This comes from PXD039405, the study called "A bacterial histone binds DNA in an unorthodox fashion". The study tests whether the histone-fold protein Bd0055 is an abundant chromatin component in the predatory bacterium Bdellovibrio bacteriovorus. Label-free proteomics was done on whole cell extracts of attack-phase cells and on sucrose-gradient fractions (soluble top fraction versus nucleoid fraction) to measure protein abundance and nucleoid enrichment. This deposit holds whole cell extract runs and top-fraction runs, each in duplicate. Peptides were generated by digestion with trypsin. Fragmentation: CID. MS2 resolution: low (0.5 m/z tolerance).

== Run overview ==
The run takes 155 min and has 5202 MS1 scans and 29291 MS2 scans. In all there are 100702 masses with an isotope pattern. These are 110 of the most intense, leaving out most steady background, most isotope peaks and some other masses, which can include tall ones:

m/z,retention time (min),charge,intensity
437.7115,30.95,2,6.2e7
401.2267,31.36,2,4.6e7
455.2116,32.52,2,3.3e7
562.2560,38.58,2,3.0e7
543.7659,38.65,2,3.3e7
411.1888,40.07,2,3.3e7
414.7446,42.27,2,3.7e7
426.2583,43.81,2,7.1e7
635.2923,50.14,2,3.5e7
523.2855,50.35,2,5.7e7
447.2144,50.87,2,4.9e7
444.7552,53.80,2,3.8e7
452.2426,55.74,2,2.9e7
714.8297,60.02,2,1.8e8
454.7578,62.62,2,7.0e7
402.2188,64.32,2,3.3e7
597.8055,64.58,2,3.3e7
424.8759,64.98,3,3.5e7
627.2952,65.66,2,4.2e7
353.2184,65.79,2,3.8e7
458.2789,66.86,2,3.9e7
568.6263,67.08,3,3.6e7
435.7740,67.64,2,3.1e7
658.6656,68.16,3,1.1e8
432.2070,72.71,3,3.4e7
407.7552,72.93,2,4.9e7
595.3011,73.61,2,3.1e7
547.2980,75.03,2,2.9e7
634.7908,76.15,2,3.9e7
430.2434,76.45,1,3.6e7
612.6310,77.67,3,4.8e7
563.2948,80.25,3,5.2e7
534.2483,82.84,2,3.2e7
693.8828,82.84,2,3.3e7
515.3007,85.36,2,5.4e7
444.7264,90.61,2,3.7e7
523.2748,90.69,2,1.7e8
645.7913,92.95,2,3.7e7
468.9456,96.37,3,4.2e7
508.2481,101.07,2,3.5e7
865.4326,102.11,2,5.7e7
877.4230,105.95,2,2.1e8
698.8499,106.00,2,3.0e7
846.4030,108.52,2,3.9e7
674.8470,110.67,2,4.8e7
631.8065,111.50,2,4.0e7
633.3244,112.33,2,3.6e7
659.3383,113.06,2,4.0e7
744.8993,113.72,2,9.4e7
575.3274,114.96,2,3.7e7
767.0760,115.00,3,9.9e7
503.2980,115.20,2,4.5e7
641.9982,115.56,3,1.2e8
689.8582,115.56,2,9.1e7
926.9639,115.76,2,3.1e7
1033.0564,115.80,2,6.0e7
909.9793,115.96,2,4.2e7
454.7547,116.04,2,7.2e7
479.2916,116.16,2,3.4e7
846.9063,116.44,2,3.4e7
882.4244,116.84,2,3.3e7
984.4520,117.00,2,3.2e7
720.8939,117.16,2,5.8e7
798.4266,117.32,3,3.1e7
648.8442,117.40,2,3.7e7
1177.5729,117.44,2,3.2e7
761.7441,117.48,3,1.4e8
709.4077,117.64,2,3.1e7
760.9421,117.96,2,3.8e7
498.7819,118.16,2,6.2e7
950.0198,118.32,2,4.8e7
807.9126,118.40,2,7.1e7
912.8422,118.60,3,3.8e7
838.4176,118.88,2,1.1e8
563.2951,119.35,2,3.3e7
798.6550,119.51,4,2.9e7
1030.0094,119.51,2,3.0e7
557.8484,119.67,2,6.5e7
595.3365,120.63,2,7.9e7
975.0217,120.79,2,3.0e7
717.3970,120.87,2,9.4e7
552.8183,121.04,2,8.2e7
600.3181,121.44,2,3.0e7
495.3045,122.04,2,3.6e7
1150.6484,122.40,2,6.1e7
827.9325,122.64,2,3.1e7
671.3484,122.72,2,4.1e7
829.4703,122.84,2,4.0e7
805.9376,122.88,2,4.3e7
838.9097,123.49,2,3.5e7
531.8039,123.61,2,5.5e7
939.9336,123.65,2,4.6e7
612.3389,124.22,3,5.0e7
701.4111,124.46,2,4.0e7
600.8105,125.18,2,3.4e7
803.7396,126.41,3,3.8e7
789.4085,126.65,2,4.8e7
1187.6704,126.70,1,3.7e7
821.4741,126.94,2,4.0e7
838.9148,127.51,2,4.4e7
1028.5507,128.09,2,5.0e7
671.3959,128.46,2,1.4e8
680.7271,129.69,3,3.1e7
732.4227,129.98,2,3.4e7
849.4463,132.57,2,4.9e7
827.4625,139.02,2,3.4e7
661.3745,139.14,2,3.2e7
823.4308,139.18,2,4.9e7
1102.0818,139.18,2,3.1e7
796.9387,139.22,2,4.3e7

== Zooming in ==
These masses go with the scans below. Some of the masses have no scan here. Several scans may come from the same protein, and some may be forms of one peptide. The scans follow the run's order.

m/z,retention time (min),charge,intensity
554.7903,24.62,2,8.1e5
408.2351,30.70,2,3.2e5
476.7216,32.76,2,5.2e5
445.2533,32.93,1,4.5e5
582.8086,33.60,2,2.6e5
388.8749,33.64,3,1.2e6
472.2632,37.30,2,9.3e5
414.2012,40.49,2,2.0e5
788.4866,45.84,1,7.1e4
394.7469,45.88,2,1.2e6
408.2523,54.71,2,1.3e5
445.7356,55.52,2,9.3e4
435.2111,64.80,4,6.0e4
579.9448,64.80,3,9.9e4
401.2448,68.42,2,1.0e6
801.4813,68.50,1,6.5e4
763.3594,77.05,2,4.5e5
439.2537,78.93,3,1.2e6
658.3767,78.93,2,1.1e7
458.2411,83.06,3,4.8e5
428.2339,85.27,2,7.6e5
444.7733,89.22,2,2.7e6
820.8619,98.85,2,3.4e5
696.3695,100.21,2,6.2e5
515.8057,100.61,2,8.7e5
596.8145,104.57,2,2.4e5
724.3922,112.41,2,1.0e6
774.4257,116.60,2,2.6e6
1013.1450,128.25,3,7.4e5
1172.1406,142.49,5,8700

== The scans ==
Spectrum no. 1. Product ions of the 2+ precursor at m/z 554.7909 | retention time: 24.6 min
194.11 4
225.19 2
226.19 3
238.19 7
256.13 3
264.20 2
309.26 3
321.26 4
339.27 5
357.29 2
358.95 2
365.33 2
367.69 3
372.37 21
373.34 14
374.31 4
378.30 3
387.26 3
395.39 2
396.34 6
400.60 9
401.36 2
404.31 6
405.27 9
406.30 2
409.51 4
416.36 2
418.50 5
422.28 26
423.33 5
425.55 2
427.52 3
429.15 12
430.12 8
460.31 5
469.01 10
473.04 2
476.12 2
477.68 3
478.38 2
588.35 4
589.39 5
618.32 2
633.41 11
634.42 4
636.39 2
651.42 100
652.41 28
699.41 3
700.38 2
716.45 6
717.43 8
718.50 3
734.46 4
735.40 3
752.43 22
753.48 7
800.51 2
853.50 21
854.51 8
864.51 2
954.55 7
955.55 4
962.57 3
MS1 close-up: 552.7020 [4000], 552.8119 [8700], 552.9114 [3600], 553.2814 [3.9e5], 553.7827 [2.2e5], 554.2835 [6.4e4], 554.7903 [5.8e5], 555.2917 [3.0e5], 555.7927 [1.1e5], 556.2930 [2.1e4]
Fragment annotation: none made
Top hit: none found

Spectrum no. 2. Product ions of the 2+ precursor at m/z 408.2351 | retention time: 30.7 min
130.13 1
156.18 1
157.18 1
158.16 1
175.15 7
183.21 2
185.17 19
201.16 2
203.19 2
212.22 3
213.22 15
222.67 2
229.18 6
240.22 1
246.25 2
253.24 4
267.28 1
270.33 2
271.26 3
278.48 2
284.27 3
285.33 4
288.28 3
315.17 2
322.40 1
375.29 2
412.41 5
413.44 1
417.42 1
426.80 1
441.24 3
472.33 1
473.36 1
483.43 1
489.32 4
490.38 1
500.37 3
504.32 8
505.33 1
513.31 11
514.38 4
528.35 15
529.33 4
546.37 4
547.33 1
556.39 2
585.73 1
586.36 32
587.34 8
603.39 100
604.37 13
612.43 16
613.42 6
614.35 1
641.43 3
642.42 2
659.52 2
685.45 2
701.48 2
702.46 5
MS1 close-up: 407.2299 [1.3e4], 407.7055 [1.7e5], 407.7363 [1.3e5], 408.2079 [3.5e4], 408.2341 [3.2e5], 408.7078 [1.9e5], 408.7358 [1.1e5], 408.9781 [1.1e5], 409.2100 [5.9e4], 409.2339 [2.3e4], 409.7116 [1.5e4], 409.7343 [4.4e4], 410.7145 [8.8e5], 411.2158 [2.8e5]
Fragment annotation: 603.39 = y5, 586.36 = y5-NH3, 185.17 = a2, 528.35 = b5, 213.22 = b2, 604.37 = y5 iso1, 587.34 = y5-NH3 iso1, 175.15 = y1, 702.46 = y6, 529.33 = b5 iso1, 271.26 = y2-NH3, 641.43 = b6, 500.37 = a5, 288.28 = y2, 284.27 = b3, 642.42 = b6 iso1
Top hit: LVADEIR
Assignment confidence: 0.80
Other candidates: VLAEDIR, 0.05

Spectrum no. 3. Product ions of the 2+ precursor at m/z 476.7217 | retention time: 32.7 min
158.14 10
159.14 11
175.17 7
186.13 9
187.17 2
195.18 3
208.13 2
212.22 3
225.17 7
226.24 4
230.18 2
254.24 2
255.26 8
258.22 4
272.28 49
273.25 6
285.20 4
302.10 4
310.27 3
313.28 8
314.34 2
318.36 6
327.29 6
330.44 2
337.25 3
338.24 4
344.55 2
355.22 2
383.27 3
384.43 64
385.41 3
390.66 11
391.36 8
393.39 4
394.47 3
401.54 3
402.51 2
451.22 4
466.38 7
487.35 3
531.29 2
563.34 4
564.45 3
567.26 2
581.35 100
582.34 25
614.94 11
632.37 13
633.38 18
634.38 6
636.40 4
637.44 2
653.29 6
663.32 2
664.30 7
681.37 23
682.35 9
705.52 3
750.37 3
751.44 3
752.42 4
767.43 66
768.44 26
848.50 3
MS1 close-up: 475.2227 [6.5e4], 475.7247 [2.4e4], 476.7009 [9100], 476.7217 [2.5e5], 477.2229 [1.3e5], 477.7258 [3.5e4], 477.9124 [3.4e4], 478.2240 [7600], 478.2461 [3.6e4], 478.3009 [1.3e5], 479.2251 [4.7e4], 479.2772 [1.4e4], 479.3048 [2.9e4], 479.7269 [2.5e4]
Fragment annotation: 581.35 = y5, 767.43 = y6, 384.43 = y6++, 272.28 = y2, 768.44 = y6 iso1, 582.34 = y5 iso1, 681.37 = b6, 159.14 = imm W, 158.14 = a2 or y1-NH3, 186.13 = b2, 682.35 = b6 iso1, 255.26 = y2-NH3, 391.36 = y3-H2O, 175.17 = y1, 664.30 = b6-NH3, 466.38 = y4, 653.29 = a6, 563.34 = y5-H2O, 487.35 = b4, 254.24 = y2-H2O, 663.32 = b6-H2O, 355.22 = b3-NH3
Top hit: NAWDGHPR
Assignment confidence: 0.99

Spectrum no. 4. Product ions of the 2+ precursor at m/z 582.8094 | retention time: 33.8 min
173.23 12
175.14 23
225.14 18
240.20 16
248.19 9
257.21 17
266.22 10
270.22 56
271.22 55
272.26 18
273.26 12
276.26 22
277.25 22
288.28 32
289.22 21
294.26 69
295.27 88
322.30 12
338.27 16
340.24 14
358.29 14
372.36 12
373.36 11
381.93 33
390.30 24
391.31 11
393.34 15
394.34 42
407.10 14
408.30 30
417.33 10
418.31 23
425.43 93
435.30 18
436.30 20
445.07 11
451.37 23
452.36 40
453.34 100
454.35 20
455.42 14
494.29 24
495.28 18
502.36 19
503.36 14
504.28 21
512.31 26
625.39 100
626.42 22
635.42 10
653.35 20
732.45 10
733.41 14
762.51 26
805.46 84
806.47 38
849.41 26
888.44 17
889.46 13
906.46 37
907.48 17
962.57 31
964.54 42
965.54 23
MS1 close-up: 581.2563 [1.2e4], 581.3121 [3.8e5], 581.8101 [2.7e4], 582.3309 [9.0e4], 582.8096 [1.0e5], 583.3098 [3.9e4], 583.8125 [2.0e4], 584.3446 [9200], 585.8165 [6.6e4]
Fragment annotation: 625.39 = y5, 425.43 = y3 or y7++, 270.22 = y2-H2O, 964.54 = y8, 381.93 = y6++, 288.28 = y2, 408.30 = y3-NH3, 512.31 = y4, 849.41 = y7, 762.51 = y6, 494.29 = y4-H2O, 175.14 = y1, 965.54 = y8 iso1, 626.42 = y5 iso1, 653.35 = b6, 173.23 = a2, 635.42 = b6-H2O
Top hit: TVDSHISHIR
Assignment confidence: 0.99

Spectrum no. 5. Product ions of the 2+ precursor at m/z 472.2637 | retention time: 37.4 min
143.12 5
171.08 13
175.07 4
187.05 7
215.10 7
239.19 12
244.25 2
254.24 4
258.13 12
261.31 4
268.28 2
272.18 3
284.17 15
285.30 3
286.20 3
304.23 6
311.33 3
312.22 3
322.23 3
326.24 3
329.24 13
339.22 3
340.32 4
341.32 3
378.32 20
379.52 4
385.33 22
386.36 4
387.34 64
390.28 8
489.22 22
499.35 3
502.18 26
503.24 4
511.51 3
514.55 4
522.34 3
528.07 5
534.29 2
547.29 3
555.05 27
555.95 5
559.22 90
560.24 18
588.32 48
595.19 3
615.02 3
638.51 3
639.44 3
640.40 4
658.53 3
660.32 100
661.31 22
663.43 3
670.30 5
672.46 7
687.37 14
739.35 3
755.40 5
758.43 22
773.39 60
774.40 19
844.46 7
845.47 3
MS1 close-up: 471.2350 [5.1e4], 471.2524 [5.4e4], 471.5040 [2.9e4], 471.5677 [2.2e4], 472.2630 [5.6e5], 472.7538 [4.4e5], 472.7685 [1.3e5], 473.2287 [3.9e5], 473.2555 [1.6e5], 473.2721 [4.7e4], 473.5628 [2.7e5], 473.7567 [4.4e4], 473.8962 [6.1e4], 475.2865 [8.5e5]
Fragment annotation: 660.32 = y8, 559.22 = y7, 387.34 = y9++, 773.39 = y9, 502.18 = y6, 385.33 = b4, 661.31 = y8 iso1, 378.32 = y9-H2O++, 774.40 = y9 iso1, 560.24 = y7 iso1, 284.17 = b3, 171.08 = b2, 187.05 = y2-NH3, 844.46 = y10, 143.12 = a2, 755.40 = y9-H2O, 503.24 = y6 iso1, 386.36 = b4 iso1, 845.47 = y10 iso1, 499.35 = b6
Top hit: VAITGGPSGGK
Assignment confidence: 0.99

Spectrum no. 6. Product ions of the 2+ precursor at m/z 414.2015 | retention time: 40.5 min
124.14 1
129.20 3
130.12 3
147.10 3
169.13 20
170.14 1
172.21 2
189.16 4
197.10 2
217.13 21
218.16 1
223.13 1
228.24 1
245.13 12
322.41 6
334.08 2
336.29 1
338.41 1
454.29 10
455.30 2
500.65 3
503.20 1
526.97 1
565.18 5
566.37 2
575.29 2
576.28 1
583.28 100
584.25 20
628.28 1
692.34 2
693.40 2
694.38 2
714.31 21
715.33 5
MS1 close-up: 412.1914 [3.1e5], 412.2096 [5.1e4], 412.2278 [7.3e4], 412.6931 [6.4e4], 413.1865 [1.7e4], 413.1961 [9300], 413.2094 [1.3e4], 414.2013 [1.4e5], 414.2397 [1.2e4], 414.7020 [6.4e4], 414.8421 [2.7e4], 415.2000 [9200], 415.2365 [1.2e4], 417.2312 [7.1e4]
Fragment annotation: 583.28 = y5, 217.13 = a2, 714.31 = y6, 584.25 = y5 iso1, 245.13 = b2, 454.29 = y4, 715.33 = y6 iso1, 565.18 = y5-H2O, 130.12 = y1-NH3, 147.10 = y1, 129.20 = y1-H2O, 566.37 = y5-H2O iso1, 455.30 = y4 iso1
Top hit: LMESGYK
Assignment confidence: 0.99

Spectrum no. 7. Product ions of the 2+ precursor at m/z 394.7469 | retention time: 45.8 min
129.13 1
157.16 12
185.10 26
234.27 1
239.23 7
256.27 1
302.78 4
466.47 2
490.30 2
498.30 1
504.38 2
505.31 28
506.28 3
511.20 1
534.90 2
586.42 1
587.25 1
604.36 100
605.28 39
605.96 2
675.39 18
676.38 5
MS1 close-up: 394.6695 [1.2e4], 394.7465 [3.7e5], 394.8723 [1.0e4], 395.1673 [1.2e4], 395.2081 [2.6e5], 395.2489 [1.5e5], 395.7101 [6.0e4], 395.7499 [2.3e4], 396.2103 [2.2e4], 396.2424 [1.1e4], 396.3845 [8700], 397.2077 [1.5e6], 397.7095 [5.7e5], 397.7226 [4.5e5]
Fragment annotation: 604.36 = y6, 605.28 = y6 iso1, 505.31 = y5, 185.10 = b2, 675.39 = y7, 157.16 = a2, 676.38 = y7 iso1, 302.78 = y6++, 506.28 = y5 iso1, 498.30 = b5
Top hit: IAVITGSK
Assignment confidence: 0.99

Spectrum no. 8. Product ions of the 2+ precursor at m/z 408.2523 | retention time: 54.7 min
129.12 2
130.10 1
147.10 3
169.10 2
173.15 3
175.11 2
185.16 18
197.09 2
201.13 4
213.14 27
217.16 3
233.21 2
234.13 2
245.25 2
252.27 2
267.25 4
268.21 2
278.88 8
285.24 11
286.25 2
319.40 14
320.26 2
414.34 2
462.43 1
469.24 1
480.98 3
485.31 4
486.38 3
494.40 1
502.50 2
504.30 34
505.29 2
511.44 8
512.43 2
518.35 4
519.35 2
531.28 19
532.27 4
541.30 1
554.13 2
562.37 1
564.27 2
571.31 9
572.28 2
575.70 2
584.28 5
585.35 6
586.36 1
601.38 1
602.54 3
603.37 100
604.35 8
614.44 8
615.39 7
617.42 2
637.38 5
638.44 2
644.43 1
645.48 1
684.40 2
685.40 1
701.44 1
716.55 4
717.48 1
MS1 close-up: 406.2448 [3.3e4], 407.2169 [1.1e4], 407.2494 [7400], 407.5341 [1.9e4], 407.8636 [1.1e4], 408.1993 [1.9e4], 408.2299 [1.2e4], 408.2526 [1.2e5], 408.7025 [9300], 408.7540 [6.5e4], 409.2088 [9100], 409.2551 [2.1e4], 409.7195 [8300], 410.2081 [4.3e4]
Fragment annotation: none made
Top hit: unassigned

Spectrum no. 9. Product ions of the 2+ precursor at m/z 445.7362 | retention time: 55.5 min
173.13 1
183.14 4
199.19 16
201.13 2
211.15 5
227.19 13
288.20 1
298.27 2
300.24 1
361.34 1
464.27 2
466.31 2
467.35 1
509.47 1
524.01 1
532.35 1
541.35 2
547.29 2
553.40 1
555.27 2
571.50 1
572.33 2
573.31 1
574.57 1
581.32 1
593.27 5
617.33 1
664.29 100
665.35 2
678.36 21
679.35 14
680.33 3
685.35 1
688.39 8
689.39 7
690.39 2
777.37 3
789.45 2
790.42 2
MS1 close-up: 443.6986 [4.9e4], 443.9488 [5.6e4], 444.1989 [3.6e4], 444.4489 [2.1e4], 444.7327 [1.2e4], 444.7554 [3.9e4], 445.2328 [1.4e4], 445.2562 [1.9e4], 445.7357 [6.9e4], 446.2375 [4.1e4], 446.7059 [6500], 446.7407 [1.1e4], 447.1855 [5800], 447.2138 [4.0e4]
Fragment annotation: 664.29 = y6, 199.19 = a2, 227.19 = b2, 593.27 = y5, 777.37 = y7, 464.27 = y4, 665.35 = y6 iso1
Top hit: LIAEAMDK
Assignment confidence: 0.75

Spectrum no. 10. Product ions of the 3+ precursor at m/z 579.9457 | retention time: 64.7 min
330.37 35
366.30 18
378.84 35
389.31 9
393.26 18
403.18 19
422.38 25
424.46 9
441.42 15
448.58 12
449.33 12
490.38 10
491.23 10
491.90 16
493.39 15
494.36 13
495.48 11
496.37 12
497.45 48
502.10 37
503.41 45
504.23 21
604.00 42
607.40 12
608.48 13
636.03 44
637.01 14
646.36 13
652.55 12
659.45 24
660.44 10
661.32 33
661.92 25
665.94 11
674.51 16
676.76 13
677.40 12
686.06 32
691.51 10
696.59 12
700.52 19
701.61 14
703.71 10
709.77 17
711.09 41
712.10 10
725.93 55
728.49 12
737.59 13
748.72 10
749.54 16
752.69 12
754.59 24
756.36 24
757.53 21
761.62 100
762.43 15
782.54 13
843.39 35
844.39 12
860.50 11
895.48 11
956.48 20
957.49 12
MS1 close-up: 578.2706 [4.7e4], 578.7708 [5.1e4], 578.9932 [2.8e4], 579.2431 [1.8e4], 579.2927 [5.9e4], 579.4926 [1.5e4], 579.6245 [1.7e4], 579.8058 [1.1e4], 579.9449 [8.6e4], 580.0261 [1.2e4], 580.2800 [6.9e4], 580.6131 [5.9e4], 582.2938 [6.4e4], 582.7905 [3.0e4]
Fragment annotation: 761.62 = y13++, 604.00 = y10++, 711.09 = y12++, 330.37 = y5++, 378.84 = y6++, 843.39 = y7, 661.32 = y11++, 422.38 = y7++, 756.36 = y6, 659.45 = y5, 956.48 = y8, 393.26 = y3, 491.90 = b9++, 782.54 = b14++, 957.49 = y8 iso1, 844.39 = y7 iso1, 895.48 = b8, 660.44 = y5 iso1
Top hit: SETVDHLISPHESMR
Assignment confidence: 0.99

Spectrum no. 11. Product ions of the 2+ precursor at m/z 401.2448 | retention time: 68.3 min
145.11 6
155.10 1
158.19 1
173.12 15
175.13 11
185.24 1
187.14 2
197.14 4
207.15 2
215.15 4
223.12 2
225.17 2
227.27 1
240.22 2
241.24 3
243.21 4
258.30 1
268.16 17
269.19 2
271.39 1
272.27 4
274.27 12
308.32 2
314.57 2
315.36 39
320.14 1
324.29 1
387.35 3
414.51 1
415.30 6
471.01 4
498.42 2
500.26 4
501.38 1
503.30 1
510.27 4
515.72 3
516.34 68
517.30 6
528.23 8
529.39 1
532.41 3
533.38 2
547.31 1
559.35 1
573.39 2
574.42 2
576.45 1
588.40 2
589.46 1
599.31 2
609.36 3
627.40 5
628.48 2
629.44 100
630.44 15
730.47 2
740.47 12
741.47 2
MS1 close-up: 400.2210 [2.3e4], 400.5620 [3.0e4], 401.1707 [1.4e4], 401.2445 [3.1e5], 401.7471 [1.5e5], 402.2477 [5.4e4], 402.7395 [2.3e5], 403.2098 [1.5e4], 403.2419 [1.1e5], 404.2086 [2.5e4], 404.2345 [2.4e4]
Fragment annotation: 629.44 = y5, 516.34 = y4, 315.36 = y5++, 268.16 = b3-H2O, 630.44 = y5 iso1, 173.12 = b2, 274.27 = y2, 175.13 = y1, 528.23 = b5, 517.30 = y4 iso1, 415.30 = b4, 145.11 = a2, 627.40 = b6, 510.27 = b5-H2O, 609.36 = b6-H2O, 387.35 = y3, 730.47 = y6, 628.48 = b6 iso1, 529.39 = b5 iso1
Top hit: ATLELVR
Assignment confidence: 0.99

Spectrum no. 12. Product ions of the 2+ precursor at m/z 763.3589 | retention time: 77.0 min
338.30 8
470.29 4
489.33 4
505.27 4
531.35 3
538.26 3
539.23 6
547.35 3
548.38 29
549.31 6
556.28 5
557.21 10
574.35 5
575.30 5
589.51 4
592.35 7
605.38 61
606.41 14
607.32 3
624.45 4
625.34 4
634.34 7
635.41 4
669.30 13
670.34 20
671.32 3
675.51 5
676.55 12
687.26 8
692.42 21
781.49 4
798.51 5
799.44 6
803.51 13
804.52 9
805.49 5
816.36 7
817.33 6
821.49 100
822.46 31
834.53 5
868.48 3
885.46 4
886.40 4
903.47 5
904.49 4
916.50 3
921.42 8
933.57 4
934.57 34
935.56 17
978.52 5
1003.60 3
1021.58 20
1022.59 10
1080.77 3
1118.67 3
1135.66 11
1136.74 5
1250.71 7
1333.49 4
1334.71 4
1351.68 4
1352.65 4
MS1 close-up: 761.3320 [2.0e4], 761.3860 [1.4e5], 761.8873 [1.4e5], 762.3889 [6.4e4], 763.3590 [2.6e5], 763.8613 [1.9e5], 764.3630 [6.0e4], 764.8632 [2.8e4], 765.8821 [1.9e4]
Fragment annotation: 821.49 = y7, 605.38 = y5, 934.57 = y8, 822.46 = y7 iso1, 548.38 = y4, 692.42 = y6, 1021.58 = y9, 935.56 = y8 iso1, 606.41 = y5 iso1, 803.51 = y7-H2O, 676.55 = y12++, 1135.66 = y10, 1022.59 = y9 iso1, 338.30 = y2, 921.42 = b9, 816.36 = b8-H2O, 1250.71 = y11, 592.35 = b6, 549.31 = y4 iso1, 903.47 = b9-H2O, 675.51 = y6-NH3, 978.52 = b10, 1136.74 = y10 iso1, 834.53 = b8, 575.30 = b6-NH3, 574.35 = b6-H2O, 505.27 = b5, 531.35 = y4-NH3, 916.50 = y8-H2O, 1003.60 = y9-H2O, 1118.67 = y10-NH3
Top hit: SSTDNSIESGPLYR
Assignment confidence: 0.99

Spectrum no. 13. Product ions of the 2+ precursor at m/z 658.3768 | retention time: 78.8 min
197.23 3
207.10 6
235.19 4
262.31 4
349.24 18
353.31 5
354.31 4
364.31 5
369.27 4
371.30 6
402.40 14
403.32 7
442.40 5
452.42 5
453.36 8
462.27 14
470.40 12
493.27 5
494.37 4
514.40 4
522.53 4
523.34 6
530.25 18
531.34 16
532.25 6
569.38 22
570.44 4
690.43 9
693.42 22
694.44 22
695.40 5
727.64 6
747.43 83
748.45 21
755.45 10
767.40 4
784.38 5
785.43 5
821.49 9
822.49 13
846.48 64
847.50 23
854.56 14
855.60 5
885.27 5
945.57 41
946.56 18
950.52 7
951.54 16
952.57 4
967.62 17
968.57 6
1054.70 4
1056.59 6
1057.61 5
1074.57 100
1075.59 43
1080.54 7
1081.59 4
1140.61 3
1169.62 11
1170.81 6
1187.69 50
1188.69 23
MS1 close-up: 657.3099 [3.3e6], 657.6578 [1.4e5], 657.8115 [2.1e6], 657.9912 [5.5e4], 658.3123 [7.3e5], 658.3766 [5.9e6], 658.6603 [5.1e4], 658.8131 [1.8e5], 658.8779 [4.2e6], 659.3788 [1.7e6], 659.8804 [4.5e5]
Fragment annotation: 1074.57 = y10, 747.43 = y7, 846.48 = y8, 1187.69 = y11, 1075.59 = y10 iso1, 945.57 = y9, 1188.69 = y11 iso1, 847.50 = y8 iso1, 569.38 = b5, 748.45 = y7 iso1, 946.56 = y9 iso1, 349.24 = y3, 967.62 = b9, 854.56 = b8, 462.27 = y4, 470.40 = b4, 1169.62 = b11, 755.45 = b7, 690.43 = y6, 453.36 = b4-NH3, 950.52 = b9-NH3, 1170.81 = b11 iso1, 1056.59 = y10-H2O, 371.30 = b3, 968.57 = b9 iso1, 452.42 = b4-H2O, 442.40 = a4, 353.31 = b3-H2O, 855.60 = b8 iso1, 262.31 = y2, 1054.70 = b10, 570.44 = b5 iso1
Top hit: KIEVVGEVISDK
Assignment confidence: 0.99

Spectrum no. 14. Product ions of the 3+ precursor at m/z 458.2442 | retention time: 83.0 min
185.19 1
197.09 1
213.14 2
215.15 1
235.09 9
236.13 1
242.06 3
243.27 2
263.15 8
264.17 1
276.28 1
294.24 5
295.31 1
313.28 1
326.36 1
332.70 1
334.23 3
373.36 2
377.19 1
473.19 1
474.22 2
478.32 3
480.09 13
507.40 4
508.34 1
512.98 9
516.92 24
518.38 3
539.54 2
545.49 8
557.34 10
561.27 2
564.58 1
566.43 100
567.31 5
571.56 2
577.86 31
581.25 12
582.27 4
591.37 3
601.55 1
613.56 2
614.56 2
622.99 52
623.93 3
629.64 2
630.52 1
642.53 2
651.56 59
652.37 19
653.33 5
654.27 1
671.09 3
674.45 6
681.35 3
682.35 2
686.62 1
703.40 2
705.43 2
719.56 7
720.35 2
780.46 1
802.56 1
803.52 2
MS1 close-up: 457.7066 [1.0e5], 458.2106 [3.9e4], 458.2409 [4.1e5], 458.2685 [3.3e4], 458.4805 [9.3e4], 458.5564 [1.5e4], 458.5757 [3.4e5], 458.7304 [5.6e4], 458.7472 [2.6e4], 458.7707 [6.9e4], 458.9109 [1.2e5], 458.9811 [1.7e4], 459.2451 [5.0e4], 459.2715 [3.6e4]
Fragment annotation: 566.43 = y9++, 651.56 = y11++, 622.99 = y10++, 516.92 = y8++, 557.34 = y9-H2O++, 674.45 = b7-H2O, 242.06 = b3, 681.35 = y5, 518.38 = y4, 682.35 = y5 iso1
Top hit: AGIVDHVYEIEK
Assignment confidence: 0.90

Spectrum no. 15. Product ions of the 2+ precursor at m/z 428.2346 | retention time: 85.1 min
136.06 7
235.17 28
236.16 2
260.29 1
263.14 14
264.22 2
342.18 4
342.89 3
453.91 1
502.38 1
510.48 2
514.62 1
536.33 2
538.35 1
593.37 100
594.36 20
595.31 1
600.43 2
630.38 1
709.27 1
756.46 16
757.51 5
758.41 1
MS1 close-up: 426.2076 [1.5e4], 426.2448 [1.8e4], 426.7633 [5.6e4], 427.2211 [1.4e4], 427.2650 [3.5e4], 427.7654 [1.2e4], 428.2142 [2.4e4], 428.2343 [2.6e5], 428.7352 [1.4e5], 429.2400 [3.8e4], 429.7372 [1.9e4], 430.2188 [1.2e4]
Fragment annotation: none made
Top hit: unknown

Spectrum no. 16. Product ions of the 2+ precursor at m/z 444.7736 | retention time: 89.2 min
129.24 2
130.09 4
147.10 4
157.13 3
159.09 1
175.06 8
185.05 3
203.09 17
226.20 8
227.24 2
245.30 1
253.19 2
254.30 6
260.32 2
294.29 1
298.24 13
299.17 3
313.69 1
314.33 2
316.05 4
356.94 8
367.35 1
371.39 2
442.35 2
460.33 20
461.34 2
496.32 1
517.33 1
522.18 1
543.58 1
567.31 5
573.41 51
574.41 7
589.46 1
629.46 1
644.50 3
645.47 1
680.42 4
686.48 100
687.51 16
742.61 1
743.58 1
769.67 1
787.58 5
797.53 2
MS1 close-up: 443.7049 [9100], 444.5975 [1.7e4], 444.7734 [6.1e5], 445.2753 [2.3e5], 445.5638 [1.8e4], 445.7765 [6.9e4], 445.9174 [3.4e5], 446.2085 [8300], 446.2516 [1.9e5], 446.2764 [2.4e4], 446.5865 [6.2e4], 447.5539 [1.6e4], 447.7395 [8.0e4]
Fragment annotation: 686.48 = y6, 573.41 = y5, 460.33 = y4, 203.09 = b2, 687.51 = y6 iso1, 298.24 = b3-H2O, 175.06 = a2, 574.41 = y5 iso1, 787.58 = y7, 130.09 = y1-NH3, 147.10 = y1, 185.05 = b2-H2O, 260.32 = y2, 314.33 = y3-NH3, 461.34 = y4 iso1
Top hit: TTLIEALK
Assignment confidence: 0.99

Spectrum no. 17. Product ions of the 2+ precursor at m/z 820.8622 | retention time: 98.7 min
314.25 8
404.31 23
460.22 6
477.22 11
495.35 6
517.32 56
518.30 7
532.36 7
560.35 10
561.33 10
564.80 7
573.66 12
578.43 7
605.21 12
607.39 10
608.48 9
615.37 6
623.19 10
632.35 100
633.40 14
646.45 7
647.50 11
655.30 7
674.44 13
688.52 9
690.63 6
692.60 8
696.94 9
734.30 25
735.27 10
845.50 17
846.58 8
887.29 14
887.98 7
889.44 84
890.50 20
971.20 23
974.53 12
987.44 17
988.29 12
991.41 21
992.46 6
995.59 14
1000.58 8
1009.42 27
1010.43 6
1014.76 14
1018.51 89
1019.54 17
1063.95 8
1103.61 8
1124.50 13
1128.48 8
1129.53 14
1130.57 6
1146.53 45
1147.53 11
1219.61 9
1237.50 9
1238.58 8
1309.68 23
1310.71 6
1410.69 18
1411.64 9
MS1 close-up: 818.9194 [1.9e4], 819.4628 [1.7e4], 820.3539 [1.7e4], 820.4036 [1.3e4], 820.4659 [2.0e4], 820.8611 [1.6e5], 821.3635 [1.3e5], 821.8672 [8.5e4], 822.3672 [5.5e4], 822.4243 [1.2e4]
Fragment annotation: 632.35 = y5, 1018.51 = y8, 889.44 = y7, 517.32 = y4, 1146.53 = y9, 1009.42 = b8, 734.30 = b6-H2O, 1309.68 = y10, 404.31 = y3, 991.41 = b8-H2O, 890.50 = y7 iso1, 1410.69 = y11, 1019.54 = y8 iso1, 1129.53 = y9-NH3, 633.40 = y5 iso1, 1124.50 = b9, 605.21 = b5-H2O, 477.22 = b4-H2O, 1147.53 = y9 iso1, 623.19 = b5, 735.27 = b6-H2O iso1, 1237.50 = b10, 1219.61 = b10-H2O, 1411.64 = y11 iso1, 314.25 = b3-H2O, 1238.58 = b10 iso1, 564.80 = y9-H2O++, 646.45 = y10-H2O++, 518.30 = y4 iso1, 655.30 = y10++, 1010.43 = b8 iso1, 615.37 = y5-NH3, 495.35 = b4, 1310.71 = y10 iso1, 1130.57 = y9-NH3 iso1
Top hit: TETYQEAWDLNDR
Assignment confidence: 0.99

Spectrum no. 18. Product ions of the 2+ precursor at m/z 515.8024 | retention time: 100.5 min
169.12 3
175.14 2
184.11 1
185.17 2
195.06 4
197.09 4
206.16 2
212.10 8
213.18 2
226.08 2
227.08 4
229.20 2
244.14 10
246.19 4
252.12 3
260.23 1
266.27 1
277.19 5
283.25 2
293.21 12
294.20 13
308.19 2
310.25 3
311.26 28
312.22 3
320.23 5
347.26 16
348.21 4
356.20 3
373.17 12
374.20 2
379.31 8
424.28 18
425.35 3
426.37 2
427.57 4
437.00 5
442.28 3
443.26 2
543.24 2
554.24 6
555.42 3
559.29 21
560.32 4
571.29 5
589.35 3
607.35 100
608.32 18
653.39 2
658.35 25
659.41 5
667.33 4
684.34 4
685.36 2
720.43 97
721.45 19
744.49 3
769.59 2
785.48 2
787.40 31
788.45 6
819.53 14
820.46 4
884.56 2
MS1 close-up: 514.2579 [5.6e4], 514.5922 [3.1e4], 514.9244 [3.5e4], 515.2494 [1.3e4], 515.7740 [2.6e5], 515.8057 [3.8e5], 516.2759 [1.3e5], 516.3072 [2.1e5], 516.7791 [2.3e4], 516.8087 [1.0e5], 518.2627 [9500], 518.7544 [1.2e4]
Fragment annotation: 607.35 = y5, 720.43 = y6, 311.26 = b3, 721.45 = y6 iso1, 424.28 = b4, 608.32 = y5 iso1, 347.26 = y3, 819.53 = y7, 294.20 = b3-NH3, 293.21 = b3-H2O, 212.10 = b2, 554.24 = b5-NH3, 571.29 = b5, 684.34 = b6, 195.06 = b2-NH3, 246.19 = y2, 820.46 = y7 iso1, 667.33 = b6-NH3, 442.28 = y4-H2O, 425.35 = b4 iso1, 555.42 = b5-NH3 iso1, 589.35 = y5-H2O, 785.48 = b7, 175.14 = y1, 685.36 = b6 iso1
Top hit: NPVIFLTAR
Assignment confidence: 0.90

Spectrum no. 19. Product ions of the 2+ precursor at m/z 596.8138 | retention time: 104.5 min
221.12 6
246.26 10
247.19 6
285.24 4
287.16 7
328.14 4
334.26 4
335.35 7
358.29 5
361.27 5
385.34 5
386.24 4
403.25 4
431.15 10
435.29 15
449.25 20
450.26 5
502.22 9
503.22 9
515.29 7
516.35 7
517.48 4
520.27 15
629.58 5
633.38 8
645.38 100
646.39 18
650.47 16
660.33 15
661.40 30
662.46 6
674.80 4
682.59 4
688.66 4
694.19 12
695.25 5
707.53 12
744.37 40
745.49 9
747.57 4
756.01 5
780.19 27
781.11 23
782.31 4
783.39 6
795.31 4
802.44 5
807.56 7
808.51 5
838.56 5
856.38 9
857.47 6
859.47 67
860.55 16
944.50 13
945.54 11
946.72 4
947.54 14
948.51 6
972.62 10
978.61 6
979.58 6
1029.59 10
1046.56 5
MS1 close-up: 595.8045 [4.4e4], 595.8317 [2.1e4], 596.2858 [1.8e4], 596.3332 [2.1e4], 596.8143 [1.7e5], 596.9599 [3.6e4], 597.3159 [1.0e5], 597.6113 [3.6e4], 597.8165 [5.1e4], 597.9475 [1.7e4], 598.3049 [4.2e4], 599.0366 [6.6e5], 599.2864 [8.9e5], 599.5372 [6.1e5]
Fragment annotation: 645.38 = y6, 859.47 = y8, 744.37 = y7, 661.40 = b6, 449.25 = b4, 646.39 = y6 iso1, 860.55 = y8 iso1, 520.27 = a5, 947.54 = b9, 246.26 = y2, 431.15 = b4-H2O, 1029.59 = y10, 972.62 = y9, 745.49 = y7 iso1, 633.38 = a6, 948.51 = b9 iso1, 221.12 = b2, 662.46 = b6 iso1, 361.27 = y3, 1046.56 = b10, 450.26 = b4 iso1, 334.26 = b3
Top hit: YGIDVLGNDVK
Assignment confidence: 0.99

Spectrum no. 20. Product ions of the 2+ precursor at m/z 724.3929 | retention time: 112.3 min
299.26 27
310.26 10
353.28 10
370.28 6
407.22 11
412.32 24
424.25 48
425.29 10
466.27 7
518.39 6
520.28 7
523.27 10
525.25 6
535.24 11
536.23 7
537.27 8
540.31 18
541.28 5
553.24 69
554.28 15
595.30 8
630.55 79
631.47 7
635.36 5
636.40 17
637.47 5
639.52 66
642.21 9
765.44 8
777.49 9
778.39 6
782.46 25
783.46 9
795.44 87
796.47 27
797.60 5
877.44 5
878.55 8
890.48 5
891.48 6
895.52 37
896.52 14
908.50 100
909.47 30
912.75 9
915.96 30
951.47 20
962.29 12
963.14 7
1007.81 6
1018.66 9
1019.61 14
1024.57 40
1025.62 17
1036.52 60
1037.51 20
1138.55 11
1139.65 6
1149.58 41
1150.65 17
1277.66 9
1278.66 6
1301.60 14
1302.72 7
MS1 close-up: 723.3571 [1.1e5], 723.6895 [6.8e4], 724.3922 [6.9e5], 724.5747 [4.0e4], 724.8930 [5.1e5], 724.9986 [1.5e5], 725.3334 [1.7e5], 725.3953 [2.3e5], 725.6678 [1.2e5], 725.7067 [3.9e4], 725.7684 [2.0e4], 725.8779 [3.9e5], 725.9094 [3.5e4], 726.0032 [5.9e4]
Fragment annotation: 908.50 = y7, 795.44 = y6, 553.24 = y4, 639.52 = y10++, 1036.52 = y8, 424.25 = y3, 1149.58 = y9, 1024.57 = b9, 895.52 = b8, 909.47 = y7 iso1, 299.26 = b3, 796.47 = y6 iso1, 782.46 = b7, 412.32 = b4, 1037.51 = y8 iso1, 540.31 = b5, 1025.62 = b9 iso1, 1150.65 = y9 iso1, 636.40 = b6-NH3, 554.28 = y4 iso1, 1301.60 = b11, 896.52 = b8 iso1, 407.22 = y3-NH3, 535.24 = y4-H2O, 1138.55 = b10, 425.29 = y3 iso1, 310.26 = y2, 523.27 = b5-NH3, 783.46 = b7 iso1, 1277.66 = y10, 878.55 = b8-NH3, 765.44 = b7-NH3, 1302.72 = b11 iso1, 891.48 = y7-NH3, 1139.65 = b10 iso1, 1278.66 = y10 iso1, 890.48 = y7-H2O, 635.36 = b6-H2O, 877.44 = b8-H2O, 541.28 = b5 iso1, 637.47 = b6-NH3 iso1
Top hit: AVQLQLELENYK
Assignment confidence: 0.99

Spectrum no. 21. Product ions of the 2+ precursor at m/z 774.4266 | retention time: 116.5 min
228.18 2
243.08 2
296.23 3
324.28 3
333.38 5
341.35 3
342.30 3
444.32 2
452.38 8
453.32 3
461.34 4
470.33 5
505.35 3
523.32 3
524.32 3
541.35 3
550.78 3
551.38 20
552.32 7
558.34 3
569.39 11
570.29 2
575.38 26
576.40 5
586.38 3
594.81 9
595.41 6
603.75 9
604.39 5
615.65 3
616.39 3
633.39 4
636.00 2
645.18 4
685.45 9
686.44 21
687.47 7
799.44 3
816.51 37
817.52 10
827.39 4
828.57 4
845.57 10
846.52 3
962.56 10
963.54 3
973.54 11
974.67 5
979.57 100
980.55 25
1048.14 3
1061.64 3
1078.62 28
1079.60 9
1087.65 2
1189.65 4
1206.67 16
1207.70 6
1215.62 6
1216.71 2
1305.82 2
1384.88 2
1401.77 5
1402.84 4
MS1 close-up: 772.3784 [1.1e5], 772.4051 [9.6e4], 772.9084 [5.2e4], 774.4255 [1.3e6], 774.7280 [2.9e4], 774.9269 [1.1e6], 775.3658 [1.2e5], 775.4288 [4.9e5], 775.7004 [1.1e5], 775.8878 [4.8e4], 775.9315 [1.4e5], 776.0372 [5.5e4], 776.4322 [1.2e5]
Fragment annotation: none made
Top hit: not identified

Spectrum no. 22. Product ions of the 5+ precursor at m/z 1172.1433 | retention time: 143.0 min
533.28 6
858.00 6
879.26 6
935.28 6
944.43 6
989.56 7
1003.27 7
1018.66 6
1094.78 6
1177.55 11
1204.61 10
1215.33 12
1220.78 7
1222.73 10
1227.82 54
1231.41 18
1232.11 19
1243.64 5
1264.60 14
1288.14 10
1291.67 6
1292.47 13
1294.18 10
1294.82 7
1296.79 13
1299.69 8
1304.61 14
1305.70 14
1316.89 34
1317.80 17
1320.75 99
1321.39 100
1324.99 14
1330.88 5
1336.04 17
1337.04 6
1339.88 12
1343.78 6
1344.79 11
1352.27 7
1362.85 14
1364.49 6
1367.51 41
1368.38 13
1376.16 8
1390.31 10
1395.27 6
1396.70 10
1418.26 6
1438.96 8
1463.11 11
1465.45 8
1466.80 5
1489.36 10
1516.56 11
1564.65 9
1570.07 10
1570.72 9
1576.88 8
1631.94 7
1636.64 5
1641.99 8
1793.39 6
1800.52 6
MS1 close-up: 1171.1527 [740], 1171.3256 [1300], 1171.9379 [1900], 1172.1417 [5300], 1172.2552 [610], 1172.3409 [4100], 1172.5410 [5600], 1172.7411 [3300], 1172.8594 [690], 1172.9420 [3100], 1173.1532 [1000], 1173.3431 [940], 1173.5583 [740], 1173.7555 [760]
Fragment annotation: none made
Top hit: unidentified

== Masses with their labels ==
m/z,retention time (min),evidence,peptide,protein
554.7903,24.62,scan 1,not assigned,-
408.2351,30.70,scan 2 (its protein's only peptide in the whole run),LVADEIR (uncertain),"rplV, if the peptide is right (rests on one peptide)"
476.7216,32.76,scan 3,NAWDGHPR,NadR/Ttd14 AAA domain-containing protein (Q6MKJ8)
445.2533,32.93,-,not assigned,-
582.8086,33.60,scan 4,TVDSHISHIR,Two-component response regulator (Q6MQA9)
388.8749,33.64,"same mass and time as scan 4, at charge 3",TVDSHISHIR,Two-component response regulator (Q6MQA9)
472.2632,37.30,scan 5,VAITGGPSGGK,NadR/Ttd14 AAA domain-containing protein (Q6MKJ8)
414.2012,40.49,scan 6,LMESGYK,Uncharacterized protein (Q6MPM1)
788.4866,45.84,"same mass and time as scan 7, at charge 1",IAVITGSK,Uncharacterized protein (Q6MPM1)
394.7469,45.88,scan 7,IAVITGSK,Uncharacterized protein (Q6MPM1)
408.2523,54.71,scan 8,not assigned,-
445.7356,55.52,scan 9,LIAEAMDK (uncertain),"groEL, if the peptide is right"
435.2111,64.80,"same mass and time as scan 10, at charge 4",SETVDHLISPHESMR,rfaF
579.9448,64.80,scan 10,SETVDHLISPHESMR,rfaF
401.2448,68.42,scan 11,ATLELVR,Two-component response regulator (Q6MQA9)
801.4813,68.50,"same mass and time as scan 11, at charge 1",ATLELVR,Two-component response regulator (Q6MQA9)
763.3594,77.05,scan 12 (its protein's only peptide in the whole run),SSTDNSIESGPLYR,mtrF (rests on one peptide)
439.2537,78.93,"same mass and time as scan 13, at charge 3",KIEVVGEVISDK,rpsQ
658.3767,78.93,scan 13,KIEVVGEVISDK,rpsQ
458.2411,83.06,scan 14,AGIVDHVYEIEK,rfaF
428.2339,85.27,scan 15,not assigned,-
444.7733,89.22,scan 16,TTLIEALK,NadR/Ttd14 AAA domain-containing protein (Q6MKJ8)
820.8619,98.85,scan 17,TETYQEAWDLNDR,NadR/Ttd14 AAA domain-containing protein (Q6MKJ8)
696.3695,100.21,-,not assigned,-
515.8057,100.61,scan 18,NPVIFLTAR,Two-component response regulator (Q6MQA9)
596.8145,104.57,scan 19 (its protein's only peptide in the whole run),YGIDVLGNDVK,TsaA-like domain-containing protein (Q6MKX1) (rests on one peptide)
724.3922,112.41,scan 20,AVQLQLELENYK,Two-component response regulator (Q6MQA9)
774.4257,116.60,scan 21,not assigned,-
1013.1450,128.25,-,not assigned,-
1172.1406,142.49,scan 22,not assigned,-

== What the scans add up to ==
- Scans 3, 5, 16 and 17: 4 peptides of NadR/Ttd14 AAA domain-containing protein (Bd2390, Q6MKJ8). These scans cover residues 7-25, 141-153 and 156-163 of its 201 residues.
- Scans 4, 11, 18 and 20: 4 peptides of Two-component response regulator (Bd0569, Q6MQA9). These scans cover residues 16-27, 74-82, 122-128 and 188-197 of its 224 residues.
- Scans 6 and 7: 2 peptides of Uncharacterized protein (Bd0827, Q6MPM1). These scans cover residues 58-72 of its 176 residues.
- Scans 10 and 14: 2 peptides of ADP-heptose:LPS heptosyltransferase II (rfaF, Q6MMW9). These scans cover residues 49-60 and 75-89 of its 363 residues.